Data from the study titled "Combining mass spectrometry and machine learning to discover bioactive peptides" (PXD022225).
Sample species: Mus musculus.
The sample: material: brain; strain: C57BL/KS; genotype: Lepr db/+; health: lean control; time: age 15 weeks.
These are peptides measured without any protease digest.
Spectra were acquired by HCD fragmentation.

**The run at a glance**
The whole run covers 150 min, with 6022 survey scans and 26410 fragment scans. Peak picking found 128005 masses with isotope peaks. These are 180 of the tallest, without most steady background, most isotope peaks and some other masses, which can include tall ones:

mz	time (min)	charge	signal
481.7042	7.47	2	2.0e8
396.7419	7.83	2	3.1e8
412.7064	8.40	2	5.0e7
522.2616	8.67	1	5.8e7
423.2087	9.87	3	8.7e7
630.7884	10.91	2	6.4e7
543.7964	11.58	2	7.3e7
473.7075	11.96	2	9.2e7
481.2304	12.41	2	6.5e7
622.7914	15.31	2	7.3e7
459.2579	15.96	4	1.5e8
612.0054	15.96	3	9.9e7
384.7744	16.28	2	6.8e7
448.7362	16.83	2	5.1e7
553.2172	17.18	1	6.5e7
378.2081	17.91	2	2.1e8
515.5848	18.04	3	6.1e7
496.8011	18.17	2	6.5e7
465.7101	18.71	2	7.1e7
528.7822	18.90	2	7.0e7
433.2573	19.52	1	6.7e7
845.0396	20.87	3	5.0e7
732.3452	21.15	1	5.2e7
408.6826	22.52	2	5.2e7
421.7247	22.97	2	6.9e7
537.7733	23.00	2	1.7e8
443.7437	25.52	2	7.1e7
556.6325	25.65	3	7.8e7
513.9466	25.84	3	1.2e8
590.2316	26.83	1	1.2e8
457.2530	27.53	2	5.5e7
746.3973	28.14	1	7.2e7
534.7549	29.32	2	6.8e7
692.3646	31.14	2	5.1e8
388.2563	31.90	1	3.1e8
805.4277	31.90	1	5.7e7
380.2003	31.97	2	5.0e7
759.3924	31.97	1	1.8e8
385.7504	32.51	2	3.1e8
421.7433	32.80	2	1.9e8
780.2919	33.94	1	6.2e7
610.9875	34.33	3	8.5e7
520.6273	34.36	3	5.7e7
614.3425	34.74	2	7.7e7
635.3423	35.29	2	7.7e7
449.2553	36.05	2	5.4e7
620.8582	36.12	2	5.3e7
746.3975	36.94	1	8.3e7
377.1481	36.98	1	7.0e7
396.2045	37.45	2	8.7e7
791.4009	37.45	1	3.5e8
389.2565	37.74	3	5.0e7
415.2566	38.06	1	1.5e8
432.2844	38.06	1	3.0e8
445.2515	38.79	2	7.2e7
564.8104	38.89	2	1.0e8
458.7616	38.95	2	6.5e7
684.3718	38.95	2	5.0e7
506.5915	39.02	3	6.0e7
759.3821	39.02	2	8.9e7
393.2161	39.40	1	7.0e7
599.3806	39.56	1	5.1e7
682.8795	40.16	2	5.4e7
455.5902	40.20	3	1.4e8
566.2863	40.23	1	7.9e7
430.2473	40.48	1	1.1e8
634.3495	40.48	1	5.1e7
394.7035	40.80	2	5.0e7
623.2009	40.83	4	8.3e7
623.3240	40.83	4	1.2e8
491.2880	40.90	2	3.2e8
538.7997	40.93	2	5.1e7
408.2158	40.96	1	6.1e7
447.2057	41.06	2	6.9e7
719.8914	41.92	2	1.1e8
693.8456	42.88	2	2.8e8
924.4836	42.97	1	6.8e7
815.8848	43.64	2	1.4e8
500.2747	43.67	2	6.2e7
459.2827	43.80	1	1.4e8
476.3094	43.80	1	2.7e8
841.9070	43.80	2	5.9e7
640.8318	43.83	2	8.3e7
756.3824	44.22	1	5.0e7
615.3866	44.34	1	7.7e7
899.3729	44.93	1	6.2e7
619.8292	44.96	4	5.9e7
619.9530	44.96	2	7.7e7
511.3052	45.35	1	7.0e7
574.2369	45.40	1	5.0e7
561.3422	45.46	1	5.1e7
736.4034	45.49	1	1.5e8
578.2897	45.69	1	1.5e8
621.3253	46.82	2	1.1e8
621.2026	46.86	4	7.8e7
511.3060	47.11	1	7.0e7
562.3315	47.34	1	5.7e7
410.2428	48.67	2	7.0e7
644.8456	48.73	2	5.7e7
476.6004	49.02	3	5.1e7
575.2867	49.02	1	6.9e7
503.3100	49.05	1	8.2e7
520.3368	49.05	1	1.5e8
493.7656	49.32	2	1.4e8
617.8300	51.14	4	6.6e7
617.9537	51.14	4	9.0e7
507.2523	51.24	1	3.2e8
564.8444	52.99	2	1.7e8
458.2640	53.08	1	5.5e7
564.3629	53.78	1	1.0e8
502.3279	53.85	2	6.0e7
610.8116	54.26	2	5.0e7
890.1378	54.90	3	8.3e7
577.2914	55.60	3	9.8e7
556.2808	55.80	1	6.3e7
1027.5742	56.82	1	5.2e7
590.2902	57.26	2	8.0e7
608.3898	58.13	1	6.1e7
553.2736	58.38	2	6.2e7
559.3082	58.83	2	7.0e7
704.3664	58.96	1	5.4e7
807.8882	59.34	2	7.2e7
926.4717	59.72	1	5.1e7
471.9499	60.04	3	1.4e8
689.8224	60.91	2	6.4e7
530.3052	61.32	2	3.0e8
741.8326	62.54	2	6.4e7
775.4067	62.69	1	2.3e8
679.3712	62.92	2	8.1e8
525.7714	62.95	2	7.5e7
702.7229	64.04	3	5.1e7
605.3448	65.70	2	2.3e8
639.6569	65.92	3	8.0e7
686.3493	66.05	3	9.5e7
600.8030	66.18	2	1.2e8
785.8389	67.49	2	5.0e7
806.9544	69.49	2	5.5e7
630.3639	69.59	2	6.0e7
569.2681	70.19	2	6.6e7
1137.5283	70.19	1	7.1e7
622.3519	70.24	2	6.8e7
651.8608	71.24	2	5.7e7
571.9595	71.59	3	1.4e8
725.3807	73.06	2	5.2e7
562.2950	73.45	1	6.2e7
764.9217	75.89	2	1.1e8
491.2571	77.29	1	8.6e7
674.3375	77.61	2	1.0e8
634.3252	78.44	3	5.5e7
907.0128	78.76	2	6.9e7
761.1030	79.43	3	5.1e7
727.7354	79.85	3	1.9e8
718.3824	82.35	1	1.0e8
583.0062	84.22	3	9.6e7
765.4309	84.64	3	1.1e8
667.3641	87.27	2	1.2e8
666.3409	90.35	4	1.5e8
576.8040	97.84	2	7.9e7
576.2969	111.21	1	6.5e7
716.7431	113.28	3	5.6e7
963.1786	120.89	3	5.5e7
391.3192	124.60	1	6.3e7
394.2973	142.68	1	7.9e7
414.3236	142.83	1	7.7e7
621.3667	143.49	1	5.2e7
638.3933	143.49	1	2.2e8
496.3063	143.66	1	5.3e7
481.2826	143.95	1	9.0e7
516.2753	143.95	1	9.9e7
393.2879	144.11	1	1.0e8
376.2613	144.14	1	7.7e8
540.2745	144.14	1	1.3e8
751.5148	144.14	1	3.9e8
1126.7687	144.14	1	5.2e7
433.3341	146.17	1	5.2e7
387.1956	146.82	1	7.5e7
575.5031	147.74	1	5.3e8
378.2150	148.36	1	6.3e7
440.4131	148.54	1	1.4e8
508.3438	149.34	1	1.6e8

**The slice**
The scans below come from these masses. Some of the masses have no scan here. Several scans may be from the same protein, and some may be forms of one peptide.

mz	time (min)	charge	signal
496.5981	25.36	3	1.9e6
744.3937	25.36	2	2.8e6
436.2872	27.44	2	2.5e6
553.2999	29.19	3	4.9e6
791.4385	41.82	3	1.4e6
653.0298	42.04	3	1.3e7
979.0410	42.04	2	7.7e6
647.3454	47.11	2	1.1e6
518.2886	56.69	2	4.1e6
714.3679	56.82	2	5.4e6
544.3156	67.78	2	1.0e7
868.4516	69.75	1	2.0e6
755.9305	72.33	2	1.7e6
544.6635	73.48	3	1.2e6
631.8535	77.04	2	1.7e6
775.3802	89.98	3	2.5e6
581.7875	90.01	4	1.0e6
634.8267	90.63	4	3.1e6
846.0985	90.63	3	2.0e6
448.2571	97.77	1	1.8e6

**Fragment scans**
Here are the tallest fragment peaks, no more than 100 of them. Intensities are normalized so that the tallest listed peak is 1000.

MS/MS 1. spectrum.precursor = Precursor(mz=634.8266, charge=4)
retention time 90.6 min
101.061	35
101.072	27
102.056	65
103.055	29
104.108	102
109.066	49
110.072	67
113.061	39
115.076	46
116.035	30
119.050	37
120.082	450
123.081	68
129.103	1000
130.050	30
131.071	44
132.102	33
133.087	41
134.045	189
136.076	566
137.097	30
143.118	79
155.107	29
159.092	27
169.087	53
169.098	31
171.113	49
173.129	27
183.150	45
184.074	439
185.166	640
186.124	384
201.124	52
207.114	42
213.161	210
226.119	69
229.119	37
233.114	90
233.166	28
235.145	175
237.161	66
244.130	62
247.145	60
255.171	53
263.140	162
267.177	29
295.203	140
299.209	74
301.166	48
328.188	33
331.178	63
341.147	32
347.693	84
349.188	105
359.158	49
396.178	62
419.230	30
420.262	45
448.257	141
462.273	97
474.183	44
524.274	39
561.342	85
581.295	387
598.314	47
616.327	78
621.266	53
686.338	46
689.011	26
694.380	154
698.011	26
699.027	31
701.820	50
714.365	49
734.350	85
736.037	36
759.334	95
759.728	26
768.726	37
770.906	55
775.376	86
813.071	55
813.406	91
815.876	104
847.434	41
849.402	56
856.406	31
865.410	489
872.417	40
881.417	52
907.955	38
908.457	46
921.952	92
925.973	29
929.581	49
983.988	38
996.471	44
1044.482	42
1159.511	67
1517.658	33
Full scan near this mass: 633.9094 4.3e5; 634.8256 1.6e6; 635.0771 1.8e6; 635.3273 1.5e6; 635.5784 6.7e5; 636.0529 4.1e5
Assignments:
116.035	y1-H2O+
120.082	F immonium
134.045	y1+
136.076	Y immonium
143.118	internal LG-CO
171.113	internal LG
185.166	a2+
186.124	internal GK
201.124	internal LD-CO
213.161	b2+
229.119	internal LD
233.114	y2+
235.145	internal YV-CO
244.130	internal DK
263.140	internal YV
299.209	internal LGK
328.188	b3+
347.693	y6++
349.188	internal GKY
359.158	internal DDK
396.178	y3+
448.257	internal GKYV
462.273	internal LGKY
474.183	internal DDKD
524.274	y4+
581.295	y5+
686.338	b6+
694.380	y6+
714.365	y12++
768.726	b19+++
770.906	y13++
775.376	y19+++
813.071	y20+++
813.406	y20+++ isotope
849.402	b7+
856.406	b14-H2O++
865.410	b14++
921.952	b15++
925.973	y15++
996.471	b8+
Call: VLDDKDYFLFRDSDILGKYVD
How sure: confident

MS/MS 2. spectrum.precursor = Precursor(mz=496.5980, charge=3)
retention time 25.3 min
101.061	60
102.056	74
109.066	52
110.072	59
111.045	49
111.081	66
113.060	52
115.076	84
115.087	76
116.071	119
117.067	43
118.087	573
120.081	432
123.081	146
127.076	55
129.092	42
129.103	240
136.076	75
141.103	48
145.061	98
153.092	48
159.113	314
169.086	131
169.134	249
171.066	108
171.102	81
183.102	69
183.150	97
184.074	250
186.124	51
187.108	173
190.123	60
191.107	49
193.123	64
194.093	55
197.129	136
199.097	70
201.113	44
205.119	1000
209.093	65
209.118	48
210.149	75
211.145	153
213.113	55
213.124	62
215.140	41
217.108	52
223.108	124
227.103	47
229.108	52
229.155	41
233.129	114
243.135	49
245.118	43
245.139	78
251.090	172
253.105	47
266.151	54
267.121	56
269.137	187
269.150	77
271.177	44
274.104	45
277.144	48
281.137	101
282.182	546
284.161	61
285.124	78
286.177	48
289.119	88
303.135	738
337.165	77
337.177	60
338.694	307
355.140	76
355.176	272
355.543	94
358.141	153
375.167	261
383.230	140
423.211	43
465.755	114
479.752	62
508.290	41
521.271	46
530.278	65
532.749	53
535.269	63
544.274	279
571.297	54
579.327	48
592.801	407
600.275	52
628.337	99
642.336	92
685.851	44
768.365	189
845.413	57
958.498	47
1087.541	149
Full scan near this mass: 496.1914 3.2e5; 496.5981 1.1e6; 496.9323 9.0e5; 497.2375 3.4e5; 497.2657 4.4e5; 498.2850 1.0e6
Assignments:
102.056	E immonium
117.067	a2+
118.087	y1+
145.061	b2+
184.074	b3-H2O+
187.108	y2-H2O+
205.119	y2+
266.151	internal PVS-H2O
274.104	internal SGE
284.161	internal PVS
286.177	y3-H2O+
383.230	y4-H2O+
423.211	b10++
479.752	b11++
535.269	b12-H2O++
544.274	b12++
592.801	b13++
642.336	b14++
685.851	b15++
845.413	b10+
958.498	b11+
1087.541	b12+
Call: GSGGKGKSGEIEPVSV
How sure: probable

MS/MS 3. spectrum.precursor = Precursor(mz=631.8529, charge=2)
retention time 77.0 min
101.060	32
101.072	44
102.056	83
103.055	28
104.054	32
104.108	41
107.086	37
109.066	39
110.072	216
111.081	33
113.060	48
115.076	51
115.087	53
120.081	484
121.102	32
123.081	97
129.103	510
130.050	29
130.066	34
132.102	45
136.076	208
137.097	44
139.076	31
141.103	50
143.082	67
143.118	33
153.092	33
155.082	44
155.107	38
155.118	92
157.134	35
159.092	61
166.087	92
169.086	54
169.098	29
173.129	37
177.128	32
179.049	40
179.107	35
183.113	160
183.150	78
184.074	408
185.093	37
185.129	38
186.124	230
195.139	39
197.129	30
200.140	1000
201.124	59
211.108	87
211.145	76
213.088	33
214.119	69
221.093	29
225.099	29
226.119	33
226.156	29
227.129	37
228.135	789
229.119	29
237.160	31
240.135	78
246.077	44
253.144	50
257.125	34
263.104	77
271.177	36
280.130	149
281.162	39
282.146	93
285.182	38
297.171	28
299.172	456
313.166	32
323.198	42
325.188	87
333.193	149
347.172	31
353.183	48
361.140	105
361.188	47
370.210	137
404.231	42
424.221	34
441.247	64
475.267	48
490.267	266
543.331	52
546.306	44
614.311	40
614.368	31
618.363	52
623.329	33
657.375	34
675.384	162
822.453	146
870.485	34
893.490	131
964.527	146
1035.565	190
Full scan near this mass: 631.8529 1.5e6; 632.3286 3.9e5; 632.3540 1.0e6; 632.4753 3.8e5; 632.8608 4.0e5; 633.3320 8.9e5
Assignments:
115.087	internal AA-CO
120.081	F immonium
143.082	internal AA
157.134	internal LA-CO
166.087	y1+
183.150	internal PI-CO
185.129	internal LA
186.124	internal GK
200.140	a2+
211.108	b2-NH3+
211.145	internal PI
214.119	internal AAA
226.156	internal KP
228.135	b2+
263.104	y2-NH3+
271.177	a3+
280.130	y2+
281.162	b3-H2O+
282.146	b3-NH3+
299.172	b3+
325.188	internal PIN
333.193	internal FGK
347.172	internal AAFG
353.183	b4-NH3+
361.188	internal AAAF
370.210	b4+
404.231	internal AFGK
424.221	b5-NH3+
441.247	b5+
490.267	y4+
618.363	y5+
675.384	y6+
822.453	y7+
870.485	b9+
893.490	y8+
964.527	y9+
1035.565	y10+
Call: NLAAAFGKPINF
How sure: confident

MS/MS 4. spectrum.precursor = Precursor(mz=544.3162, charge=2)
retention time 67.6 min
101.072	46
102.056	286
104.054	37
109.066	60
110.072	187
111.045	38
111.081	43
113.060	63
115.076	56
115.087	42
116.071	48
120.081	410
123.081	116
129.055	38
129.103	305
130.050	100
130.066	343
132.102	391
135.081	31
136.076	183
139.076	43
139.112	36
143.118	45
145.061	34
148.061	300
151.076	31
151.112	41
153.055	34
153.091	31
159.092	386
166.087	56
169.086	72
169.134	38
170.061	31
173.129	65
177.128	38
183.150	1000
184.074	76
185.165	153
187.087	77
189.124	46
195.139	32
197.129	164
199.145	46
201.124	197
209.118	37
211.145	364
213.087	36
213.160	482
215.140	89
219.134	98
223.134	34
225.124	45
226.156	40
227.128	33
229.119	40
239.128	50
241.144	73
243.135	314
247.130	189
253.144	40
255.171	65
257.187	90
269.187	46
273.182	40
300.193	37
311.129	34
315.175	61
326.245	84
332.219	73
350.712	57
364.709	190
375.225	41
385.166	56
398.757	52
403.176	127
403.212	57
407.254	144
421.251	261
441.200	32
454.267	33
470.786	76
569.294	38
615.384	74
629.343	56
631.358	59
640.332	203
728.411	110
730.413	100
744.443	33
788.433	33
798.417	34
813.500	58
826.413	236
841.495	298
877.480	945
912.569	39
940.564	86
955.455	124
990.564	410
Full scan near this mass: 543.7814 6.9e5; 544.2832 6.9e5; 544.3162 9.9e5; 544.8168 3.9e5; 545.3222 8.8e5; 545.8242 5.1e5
Assignments:
102.056	E immonium
120.081	F immonium
130.050	y1-H2O+
148.061	y1+
183.150	a2+
185.165	internal VL-CO
211.145	b2+
213.160	internal VL
229.119	y2-H2O+
247.130	y2+
315.175	b5++
364.709	b6++
421.251	b7++
470.786	b8++
615.384	y5+
629.343	b5+
728.411	b6+
730.413	y6+
813.500	a7+
841.495	b7+
877.480	y7+
912.569	a8+
940.564	b8+
990.564	y8+
Call: PLFDRVLVE
How sure: confident

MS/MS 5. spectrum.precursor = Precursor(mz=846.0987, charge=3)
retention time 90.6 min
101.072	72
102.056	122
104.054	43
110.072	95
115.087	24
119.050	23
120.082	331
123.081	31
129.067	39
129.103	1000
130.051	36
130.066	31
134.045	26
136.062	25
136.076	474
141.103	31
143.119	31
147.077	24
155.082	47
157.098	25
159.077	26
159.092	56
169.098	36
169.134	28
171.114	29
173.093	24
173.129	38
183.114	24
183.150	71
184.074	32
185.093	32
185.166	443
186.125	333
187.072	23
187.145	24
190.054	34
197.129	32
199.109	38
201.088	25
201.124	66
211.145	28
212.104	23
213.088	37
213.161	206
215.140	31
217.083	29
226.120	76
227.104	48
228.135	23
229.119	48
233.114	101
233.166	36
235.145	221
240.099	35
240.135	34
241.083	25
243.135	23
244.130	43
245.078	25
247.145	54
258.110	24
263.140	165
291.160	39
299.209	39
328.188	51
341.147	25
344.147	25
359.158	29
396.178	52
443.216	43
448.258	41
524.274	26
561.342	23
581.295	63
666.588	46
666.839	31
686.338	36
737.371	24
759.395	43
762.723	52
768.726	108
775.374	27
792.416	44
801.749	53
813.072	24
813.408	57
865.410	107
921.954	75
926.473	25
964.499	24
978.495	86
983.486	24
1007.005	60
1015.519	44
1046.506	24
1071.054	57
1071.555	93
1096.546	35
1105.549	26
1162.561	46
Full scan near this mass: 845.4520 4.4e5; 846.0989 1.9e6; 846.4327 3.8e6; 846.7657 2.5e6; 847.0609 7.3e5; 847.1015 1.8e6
Same neutral mass as scan 1, at another charge and at about the same time. Shared peaks include scan 1's b15++, y1+, y2+, y3+, y4+, y5+, y19+++ and y20+++.
Assignments:
120.082	F immonium
134.045	y1+
136.076	Y immonium
185.166	a2+
213.161	b2+
233.114	y2+
299.209	internal LGK
328.188	b3+
344.147	internal LDD
359.158	internal DDK
396.178	y3+
443.216	b4+
448.258	internal GKYV
524.274	y4+
581.295	y5+
686.338	b6+
775.374	y19+++
813.072	y20+++
813.408	y20+++ isotope
865.410	b14++
921.954	b15++
978.495	b16++
983.486	y16++
1007.005	b17++
1071.054	b18++
1071.555	b18++ isotope
1096.546	y18-NH3++
1162.561	y19++
Call: VLDDKDYFLFRDSDILGKYVD
How sure: confident

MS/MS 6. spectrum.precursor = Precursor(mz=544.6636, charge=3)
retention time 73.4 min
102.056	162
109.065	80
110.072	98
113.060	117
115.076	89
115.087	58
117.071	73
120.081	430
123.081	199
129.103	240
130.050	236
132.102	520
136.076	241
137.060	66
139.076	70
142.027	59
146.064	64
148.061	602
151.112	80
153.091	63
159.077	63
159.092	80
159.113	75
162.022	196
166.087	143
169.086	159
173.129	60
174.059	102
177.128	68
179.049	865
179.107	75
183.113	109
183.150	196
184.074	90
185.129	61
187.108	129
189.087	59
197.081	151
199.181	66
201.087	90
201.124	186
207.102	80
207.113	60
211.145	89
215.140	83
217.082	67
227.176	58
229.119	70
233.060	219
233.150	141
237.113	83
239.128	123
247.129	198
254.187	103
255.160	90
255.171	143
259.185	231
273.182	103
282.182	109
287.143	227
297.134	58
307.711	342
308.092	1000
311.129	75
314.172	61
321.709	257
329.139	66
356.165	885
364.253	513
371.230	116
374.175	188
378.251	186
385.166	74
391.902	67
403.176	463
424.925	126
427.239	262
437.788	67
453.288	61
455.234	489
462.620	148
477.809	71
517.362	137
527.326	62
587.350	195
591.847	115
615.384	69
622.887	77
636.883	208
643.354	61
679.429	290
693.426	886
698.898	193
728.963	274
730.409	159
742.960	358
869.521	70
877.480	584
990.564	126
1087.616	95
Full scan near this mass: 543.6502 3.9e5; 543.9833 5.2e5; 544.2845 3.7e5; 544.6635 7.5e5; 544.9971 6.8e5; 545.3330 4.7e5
Compared with scan 4, the neutral mass is about 544.35 Da heavier. Recurring here: scan 4's y1+, y2+, y5+, y6+, y7+ and y8+. Moved by the same mass, divided by the ion's charge: scan 4's b5++ to 587.350 (b9++ here), b6++ to 636.883 (b10++ here), b7++ to 693.426 (b11++ here), b8++ to 742.960 (b12++ here).
Assignments:
102.056	E immonium
120.081	F immonium
130.050	y1-H2O+
148.061	y1+
229.119	y2-H2O+
247.129	y2+
273.182	b4++
321.709	b5++
378.251	b6++
587.350	b9++
591.847	y10-H2O++
615.384	y5+
636.883	b10++
693.426	b11++
730.409	y6+
742.960	b12++
877.480	y7+
990.564	y8+
1087.616	y9+
Call: RKFLPLFDRVLVE
How sure: confident

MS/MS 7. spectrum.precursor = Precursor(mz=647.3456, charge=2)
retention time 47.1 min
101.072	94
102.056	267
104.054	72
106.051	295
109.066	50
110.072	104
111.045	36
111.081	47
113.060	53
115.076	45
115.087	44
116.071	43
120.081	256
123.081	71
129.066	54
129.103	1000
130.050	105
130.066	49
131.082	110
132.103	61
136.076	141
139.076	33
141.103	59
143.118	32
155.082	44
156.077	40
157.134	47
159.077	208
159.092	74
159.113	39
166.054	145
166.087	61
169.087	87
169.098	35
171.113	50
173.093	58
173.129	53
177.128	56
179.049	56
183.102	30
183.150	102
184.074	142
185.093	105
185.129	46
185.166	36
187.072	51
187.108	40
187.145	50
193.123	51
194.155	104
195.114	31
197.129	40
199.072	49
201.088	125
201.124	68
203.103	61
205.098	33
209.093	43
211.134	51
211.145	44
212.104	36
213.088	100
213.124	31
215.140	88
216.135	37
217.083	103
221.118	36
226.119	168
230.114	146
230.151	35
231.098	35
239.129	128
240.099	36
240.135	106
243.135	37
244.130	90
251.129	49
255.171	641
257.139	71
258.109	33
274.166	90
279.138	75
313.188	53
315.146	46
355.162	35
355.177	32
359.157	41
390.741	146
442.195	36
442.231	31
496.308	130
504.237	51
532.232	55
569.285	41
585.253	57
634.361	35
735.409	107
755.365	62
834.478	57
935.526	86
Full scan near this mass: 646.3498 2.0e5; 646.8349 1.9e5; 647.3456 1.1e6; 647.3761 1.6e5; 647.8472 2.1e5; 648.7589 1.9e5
Assignments:
102.056	E immonium
104.054	M immonium
131.082	a2+
132.103	y1+
159.077	b2+
212.104	b3-H2O+
215.140	y2-CH4SO+
230.114	b3+
279.138	y2+
359.157	b4+
442.195	b5-H2O+
634.361	y6+
735.409	y7+
834.478	y8+
935.526	y9+
Call: SAAETVTKGGIM(+15.99)L
How sure: probable

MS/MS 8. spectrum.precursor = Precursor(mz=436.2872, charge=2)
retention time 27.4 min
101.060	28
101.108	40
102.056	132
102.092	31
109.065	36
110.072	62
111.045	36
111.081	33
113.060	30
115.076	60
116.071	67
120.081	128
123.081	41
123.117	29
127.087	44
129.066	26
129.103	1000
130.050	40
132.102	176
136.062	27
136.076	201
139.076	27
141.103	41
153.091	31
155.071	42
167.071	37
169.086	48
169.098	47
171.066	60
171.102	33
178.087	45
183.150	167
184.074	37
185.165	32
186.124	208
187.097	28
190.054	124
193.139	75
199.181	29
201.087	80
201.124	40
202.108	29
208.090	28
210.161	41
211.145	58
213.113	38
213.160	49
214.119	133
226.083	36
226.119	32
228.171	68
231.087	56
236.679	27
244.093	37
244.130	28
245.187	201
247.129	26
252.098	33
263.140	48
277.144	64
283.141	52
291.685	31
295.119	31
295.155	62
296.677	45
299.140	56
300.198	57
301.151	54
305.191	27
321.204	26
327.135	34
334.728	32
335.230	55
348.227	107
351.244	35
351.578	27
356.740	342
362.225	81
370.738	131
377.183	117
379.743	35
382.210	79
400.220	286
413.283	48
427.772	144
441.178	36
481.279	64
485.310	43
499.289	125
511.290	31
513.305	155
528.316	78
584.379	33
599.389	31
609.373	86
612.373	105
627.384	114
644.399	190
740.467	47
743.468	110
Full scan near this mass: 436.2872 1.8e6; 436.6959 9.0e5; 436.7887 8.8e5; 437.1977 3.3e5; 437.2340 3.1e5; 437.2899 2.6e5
Assignments:
101.108	a1+
132.102	y1+
210.161	b2-H2O+
211.145	b2-NH3+
228.171	b2+
236.679	y4++
245.187	y2+
301.151	internal GDK
305.191	b6-H2O++
362.225	b7-NH3++
370.738	b7++
382.210	b4-H2O+
400.220	b4+
427.772	precursor-NH3++
511.290	b5-NH3+
528.316	b5+
599.389	a6+
609.373	b6-H2O+
627.384	b6+
644.399	y6+
740.467	b7+
743.468	y7+
Call: KVGDKVLL
How sure: confident

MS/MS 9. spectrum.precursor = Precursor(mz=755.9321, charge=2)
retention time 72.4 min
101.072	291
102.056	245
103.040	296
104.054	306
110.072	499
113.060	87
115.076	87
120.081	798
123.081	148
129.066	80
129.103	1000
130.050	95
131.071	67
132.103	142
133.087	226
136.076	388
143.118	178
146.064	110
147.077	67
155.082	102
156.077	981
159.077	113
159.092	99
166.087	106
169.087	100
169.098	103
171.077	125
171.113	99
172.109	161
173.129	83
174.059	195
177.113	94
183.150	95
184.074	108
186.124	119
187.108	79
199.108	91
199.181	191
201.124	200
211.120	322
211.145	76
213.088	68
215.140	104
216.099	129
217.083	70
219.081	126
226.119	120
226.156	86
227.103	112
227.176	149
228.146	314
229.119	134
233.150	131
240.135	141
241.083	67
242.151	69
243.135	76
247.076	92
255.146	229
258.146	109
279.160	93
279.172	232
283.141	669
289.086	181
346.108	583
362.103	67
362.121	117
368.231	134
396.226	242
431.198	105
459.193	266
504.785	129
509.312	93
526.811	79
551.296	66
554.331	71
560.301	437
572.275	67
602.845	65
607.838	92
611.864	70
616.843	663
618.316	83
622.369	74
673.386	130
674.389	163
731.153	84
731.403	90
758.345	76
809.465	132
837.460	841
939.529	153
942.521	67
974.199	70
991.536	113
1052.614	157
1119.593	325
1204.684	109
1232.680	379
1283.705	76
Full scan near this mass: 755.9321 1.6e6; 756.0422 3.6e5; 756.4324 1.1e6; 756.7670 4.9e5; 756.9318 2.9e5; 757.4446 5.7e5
Assignments:
101.072	Q immonium
120.081	F immonium
166.087	y1+
211.120	b2-NH3+
228.146	b2+
279.172	y2+
283.141	internal QPG
396.226	internal PGQL
509.312	internal PGQLI
551.296	b11-H2O++
560.301	b11++
607.838	b12-H2O++
616.843	b12++
622.369	b6+
673.386	b13++
674.389	y6+
809.465	a8+
837.460	b8+
991.536	b10+
1119.593	b11+
1204.684	a12+
1232.680	b12+
1283.705	y12+
Call: ARPPSLSQPGQLIF
How sure: probable

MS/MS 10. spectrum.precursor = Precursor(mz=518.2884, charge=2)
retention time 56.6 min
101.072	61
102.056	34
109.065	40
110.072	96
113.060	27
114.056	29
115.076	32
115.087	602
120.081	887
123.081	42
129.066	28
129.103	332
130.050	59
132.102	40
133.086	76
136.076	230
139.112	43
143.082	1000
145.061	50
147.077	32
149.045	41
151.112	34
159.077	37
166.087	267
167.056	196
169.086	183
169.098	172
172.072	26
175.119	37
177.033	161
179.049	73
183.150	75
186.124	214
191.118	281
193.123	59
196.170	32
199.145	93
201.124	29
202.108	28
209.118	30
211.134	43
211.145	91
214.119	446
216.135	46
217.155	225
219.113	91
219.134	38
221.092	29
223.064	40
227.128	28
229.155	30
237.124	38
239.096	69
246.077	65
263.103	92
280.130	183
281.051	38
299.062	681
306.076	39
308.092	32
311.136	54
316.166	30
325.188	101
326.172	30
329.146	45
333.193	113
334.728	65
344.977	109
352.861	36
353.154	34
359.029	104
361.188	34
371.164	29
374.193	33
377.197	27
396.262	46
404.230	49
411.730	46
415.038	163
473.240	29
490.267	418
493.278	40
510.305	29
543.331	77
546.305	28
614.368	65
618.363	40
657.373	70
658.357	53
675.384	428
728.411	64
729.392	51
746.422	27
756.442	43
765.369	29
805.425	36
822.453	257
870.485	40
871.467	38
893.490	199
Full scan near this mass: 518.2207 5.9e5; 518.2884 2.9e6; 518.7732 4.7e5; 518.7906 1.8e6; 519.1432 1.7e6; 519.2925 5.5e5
Relative to scan 3, this peptide measures about 227.13 Da lighter. Recurring here: scan 3's y1+, y2+, y4+, y5+, y6+, y7+ and y8+. Shifted by that mass: that scan's b4+ to 143.082 (b2+ here), b5+ to 214.119 (b3+ here).
Assignments:
115.087	a2+
120.081	F immonium
143.082	b2+
166.087	y1+
183.150	internal PI-CO
186.124	a3+
191.118	internal AF-CO
211.145	internal PI
214.119	b3+
219.113	internal AF
263.103	y2-NH3+
280.130	y2+
325.188	internal PIN
333.193	a4+
361.188	b4+
396.262	internal GKPI
404.230	internal AFGK
411.730	y7++
473.240	y4-NH3+
490.267	y4+
546.305	b6+
618.363	y5+
658.357	y6-NH3+
675.384	y6+
756.442	b8+
805.425	y7-NH3+
822.453	y7+
870.485	b9+
893.490	y8+
Call: AAAFGKPINF
How sure: confident

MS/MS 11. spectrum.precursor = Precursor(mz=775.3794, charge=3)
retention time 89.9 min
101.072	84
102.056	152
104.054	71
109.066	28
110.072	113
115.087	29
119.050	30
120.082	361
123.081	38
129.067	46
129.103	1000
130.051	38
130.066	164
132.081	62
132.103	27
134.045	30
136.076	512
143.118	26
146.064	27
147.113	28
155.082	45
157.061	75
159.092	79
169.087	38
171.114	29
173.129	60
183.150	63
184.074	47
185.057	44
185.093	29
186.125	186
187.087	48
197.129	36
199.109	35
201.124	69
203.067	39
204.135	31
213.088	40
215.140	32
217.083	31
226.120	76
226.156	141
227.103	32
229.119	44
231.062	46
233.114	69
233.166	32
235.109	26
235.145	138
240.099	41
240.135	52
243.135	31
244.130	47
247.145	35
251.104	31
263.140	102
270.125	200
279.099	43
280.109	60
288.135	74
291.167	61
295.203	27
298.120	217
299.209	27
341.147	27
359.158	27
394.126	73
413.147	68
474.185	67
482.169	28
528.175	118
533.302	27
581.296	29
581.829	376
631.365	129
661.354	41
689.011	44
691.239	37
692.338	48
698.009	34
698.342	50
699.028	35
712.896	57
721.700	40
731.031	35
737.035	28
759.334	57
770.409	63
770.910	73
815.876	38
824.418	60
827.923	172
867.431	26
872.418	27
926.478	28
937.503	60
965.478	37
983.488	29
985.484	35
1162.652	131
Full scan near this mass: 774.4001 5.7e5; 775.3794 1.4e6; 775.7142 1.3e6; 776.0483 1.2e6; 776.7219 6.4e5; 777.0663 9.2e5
Relative to scan 5, this peptide measures about 212.16 Da lighter. Shared peaks include scan 5's y1+, y2+, y5+ and y16++. Moved by the same mass, divided by the ion's charge: that scan's b4+ to 231.062 (b2+ here), b6+ to 474.185 (b4+ here), b14++ to 759.334 (b12++ here), b15++ to 815.876 (b13++ here), b16++ to 872.418 (b14++ here).
Assignments:
120.082	F immonium
134.045	y1+
136.076	Y immonium
203.067	a2+
231.062	b2+
233.114	y2+
341.147	b3-H2O+
359.158	b3+
474.185	b4+
581.296	y5+
737.035	y18+++
759.334	b12++
770.910	y13++
815.876	b13++
872.418	b14++
983.488	y16++
Call: DDKDYFLFRDSDILGKYVD
How sure: confident

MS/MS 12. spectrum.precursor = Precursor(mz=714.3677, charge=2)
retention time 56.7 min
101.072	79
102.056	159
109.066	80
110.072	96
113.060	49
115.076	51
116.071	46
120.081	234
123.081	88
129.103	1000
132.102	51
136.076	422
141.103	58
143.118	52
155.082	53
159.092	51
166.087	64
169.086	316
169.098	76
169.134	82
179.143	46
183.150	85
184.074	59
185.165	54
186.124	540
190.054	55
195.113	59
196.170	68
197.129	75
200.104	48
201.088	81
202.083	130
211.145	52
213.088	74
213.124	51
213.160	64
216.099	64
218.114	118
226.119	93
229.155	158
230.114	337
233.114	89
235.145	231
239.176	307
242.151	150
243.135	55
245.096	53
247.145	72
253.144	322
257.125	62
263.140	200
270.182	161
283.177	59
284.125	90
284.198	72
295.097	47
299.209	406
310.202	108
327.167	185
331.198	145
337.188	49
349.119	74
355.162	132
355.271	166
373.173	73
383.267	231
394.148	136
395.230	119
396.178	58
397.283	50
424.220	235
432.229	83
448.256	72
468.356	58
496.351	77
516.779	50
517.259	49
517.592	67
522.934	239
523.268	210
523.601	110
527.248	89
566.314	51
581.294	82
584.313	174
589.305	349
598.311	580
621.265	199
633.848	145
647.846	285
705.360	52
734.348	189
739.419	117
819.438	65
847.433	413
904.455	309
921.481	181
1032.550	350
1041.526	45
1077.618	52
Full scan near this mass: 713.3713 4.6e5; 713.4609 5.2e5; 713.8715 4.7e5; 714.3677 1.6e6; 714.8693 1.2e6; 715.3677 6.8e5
Compared with scan 11, the neutral mass is about 896.40 Da lighter. Shared peaks include that scan's y2+ and y5+. Shifted by that mass, divided by the ion's charge: that scan's b14++ to 424.220 (b7++ here).
Assignments:
120.081	F immonium
136.076	Y immonium
233.114	y2+
284.198	internal ILG
299.209	internal LGK
395.230	y7-H2O++
396.178	y3+
424.220	b7++
448.256	internal GKYV
516.779	b9++
581.294	y5+
589.305	b10-H2O++
598.311	b10++
621.265	b5+
647.846	b11++
705.360	precursor-H2O++
734.348	b6+
819.438	a7+
847.433	b7+
904.455	b8+
1032.550	b9+
Call: FRDSDILGKYVD
How sure: confident

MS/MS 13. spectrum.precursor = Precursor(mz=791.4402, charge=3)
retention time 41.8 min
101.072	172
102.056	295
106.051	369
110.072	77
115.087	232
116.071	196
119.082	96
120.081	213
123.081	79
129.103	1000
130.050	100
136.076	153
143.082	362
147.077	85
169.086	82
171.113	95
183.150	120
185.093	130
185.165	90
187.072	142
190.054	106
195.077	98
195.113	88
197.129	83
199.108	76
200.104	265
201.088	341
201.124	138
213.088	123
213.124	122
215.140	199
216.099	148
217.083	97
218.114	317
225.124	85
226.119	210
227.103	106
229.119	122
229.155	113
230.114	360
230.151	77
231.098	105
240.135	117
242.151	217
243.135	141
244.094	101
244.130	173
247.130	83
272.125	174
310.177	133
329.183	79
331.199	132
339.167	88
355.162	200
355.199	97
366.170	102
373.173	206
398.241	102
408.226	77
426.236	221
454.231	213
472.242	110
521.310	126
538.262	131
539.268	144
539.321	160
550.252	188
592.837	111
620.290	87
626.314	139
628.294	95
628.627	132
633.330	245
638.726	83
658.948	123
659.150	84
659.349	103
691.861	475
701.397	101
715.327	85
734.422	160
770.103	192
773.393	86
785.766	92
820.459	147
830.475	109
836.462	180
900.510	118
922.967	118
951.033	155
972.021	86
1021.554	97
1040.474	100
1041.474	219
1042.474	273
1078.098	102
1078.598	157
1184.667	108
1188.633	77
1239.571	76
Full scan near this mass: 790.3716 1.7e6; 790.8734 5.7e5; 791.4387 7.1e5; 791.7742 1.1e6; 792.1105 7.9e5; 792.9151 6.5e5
Assignments:
101.072	Q immonium
102.056	E immonium
115.087	a2+
143.082	b2+
200.104	y2-H2O+
201.088	y2-NH3+
218.114	y2+
244.130	a3+
272.125	b3+
331.199	y3+
355.162	b4-H2O+
355.199	internal PEK
373.173	b4+
454.231	b5-H2O+
472.242	b5+
592.837	y11++
770.103	precursor-CH4SO+++
785.766	precursor-NH3+++
830.475	y8+
836.462	y16++
900.510	y17++
951.033	y18++
972.021	b19++
1021.554	b20++
1078.098	b21++
1078.598	b21++ isotope
1184.667	y11+
1188.633	b12+
Call: AAETVTKGGIM(+15.99)LPEKSQGKVLQA
How sure: confident

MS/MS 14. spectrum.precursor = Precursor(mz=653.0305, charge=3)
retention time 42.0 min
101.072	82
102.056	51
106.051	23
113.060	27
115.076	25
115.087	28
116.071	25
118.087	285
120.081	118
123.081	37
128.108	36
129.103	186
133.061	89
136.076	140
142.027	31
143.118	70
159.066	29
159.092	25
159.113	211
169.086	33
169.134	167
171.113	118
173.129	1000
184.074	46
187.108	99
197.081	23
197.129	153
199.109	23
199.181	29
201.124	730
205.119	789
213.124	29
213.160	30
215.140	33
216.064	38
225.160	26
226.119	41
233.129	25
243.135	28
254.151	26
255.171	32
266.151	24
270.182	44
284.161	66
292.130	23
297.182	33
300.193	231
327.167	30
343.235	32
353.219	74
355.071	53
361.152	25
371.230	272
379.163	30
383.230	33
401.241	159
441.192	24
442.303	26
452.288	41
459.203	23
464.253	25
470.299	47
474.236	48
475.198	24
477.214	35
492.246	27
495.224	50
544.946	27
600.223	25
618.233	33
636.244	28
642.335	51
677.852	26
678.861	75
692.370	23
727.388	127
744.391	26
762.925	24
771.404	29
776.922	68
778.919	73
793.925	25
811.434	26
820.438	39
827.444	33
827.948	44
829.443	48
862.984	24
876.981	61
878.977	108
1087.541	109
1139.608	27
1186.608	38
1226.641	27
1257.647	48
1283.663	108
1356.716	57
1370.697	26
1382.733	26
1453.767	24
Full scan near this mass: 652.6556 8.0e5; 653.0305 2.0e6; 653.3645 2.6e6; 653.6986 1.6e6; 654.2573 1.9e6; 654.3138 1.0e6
Relative to scan 2, the neutral mass is about 469.30 Da heavier. Shared peaks include scan 2's y1+ and y2+. Moved by the same mass, divided by the ion's charge: that scan's b12++ to 778.919 (b17++ here), b13++ to 827.444 (b18++ here), b14++ to 876.981 (b19++ here).
Assignments:
102.056	E immonium
118.087	y1+
143.118	internal VA-CO
169.134	internal PV-CO
171.113	internal VA
173.129	a2+
187.108	y2-H2O+
197.129	internal PV
201.124	b2+
205.119	y2+
215.140	internal EI-CO
243.135	internal EI
266.151	internal PVS-H2O
270.182	internal VVA
284.161	internal PVS
300.193	b3+
343.235	a4+
353.219	b4-H2O+
371.230	b4+
383.230	y4-H2O+
401.241	y4+
442.303	a5+
452.288	b5-H2O+
470.299	b5+
744.391	y16++
778.919	b17++
793.925	y17++
820.438	y18-H2O++
827.444	b18++
827.948	b18++ isotope
876.981	b19++
878.977	y19++
Call: TVVAVGSGGKGKSGEIEPVSV
How sure: probable

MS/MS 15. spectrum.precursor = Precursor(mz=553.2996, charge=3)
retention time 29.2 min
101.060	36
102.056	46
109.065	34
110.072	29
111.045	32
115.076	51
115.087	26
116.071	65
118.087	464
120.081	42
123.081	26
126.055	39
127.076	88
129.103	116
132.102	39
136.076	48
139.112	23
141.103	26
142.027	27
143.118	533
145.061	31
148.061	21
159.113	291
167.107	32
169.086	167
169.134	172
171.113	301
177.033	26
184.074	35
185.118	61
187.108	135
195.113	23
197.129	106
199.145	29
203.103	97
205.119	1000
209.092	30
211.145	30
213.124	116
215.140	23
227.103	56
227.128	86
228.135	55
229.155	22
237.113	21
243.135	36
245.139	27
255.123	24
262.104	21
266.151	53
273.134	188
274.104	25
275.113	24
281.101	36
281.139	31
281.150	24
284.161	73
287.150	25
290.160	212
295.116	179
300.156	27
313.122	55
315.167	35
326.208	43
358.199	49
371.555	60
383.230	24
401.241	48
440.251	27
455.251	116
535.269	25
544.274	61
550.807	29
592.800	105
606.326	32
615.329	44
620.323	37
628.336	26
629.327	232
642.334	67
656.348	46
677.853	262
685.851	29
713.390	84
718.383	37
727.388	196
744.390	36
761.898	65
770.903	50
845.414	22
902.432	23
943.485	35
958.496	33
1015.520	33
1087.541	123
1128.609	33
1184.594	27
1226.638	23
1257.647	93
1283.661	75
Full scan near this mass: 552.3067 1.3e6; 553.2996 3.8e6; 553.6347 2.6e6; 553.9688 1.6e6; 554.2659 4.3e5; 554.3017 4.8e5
Against scan 2, the neutral mass is about 170.10 Da heavier. The peaks in common include that scan's y1+ and y2+. Moved by the same mass, divided by the ion's charge: scan 2's b2+ to 315.167 (b4+ here), b10+ to 1015.520 (b12+ here), b11+ to 1128.609 (b13+ here), b12+ to 1257.647 (b14+ here), b12++ to 629.327 (b14++ here).
Assignments:
102.056	E immonium
118.087	y1+
143.118	a2+
145.061	internal GS
169.134	internal PV-CO
171.113	b2+
187.108	y2-H2O+
197.129	internal PV
205.119	y2+
209.092	internal EP-H2O
215.140	internal EI-CO
227.103	internal EP
228.135	b3+
243.135	internal EI
266.151	internal PVS-H2O
274.104	internal SGE
284.161	internal PVS
300.156	internal GEI
315.167	b4+
383.230	y4-H2O+
401.241	y4+
620.323	b14-H2O++
629.327	b14++
677.853	b15++
718.383	b16-H2O++
727.388	b16++
744.390	y16++
761.898	b17-H2O++
770.903	b17++
1015.520	b12+
1128.609	b13+
1257.647	b14+
Call: AVGSGGKGKSGEIEPVSV
How sure: confident

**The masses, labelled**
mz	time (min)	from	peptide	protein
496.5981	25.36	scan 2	GSGGKGKSGEIEPVSV	Hspe1
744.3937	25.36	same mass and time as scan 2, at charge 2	GSGGKGKSGEIEPVSV	Hspe1
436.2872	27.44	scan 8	KVGDKVLL	Hspe1
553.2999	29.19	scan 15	AVGSGGKGKSGEIEPVSV	Hspe1
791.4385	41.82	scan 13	AAETVTKGGIM(+15.99)LPEKSQGKVLQA	Hspe1
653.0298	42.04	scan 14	TVVAVGSGGKGKSGEIEPVSV	Hspe1
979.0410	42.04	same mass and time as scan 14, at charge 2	TVVAVGSGGKGKSGEIEPVSV	Hspe1
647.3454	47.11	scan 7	SAAETVTKGGIM(+15.99)L	Hspe1
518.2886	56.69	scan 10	AAAFGKPINF	Dld
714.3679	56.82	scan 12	FRDSDILGKYVD	Hspe1
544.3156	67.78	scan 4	PLFDRVLVE	Hspe1
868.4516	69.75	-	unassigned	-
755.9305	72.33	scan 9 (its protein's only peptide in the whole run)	ARPPSLSQPGQLIF	Fam171a2 (rests on one peptide)
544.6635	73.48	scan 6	RKFLPLFDRVLVE	Hspe1
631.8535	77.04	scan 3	NLAAAFGKPINF	Dld
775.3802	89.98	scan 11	DDKDYFLFRDSDILGKYVD	Hspe1
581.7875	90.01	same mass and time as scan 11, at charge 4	DDKDYFLFRDSDILGKYVD	Hspe1
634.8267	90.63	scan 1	VLDDKDYFLFRDSDILGKYVD	Hspe1
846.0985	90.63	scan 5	VLDDKDYFLFRDSDILGKYVD	Hspe1
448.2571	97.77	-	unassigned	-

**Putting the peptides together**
- Scans 1, 2, 4, 5, 6, 7, 8, 11, 12, 13, 14 and 15: 11 peptides of 10 kDa heat shock protein, mitochondrial (Hspe1, Q64433). These scans cover residues 7-19, 21-73 and 82-102 of its 102 residues.
- Scans 3 and 10: 2 peptides of Dihydrolipoyl dehydrogenase, mitochondrial (Dld, O08749). These scans cover residues 498-509 of its 509 residues.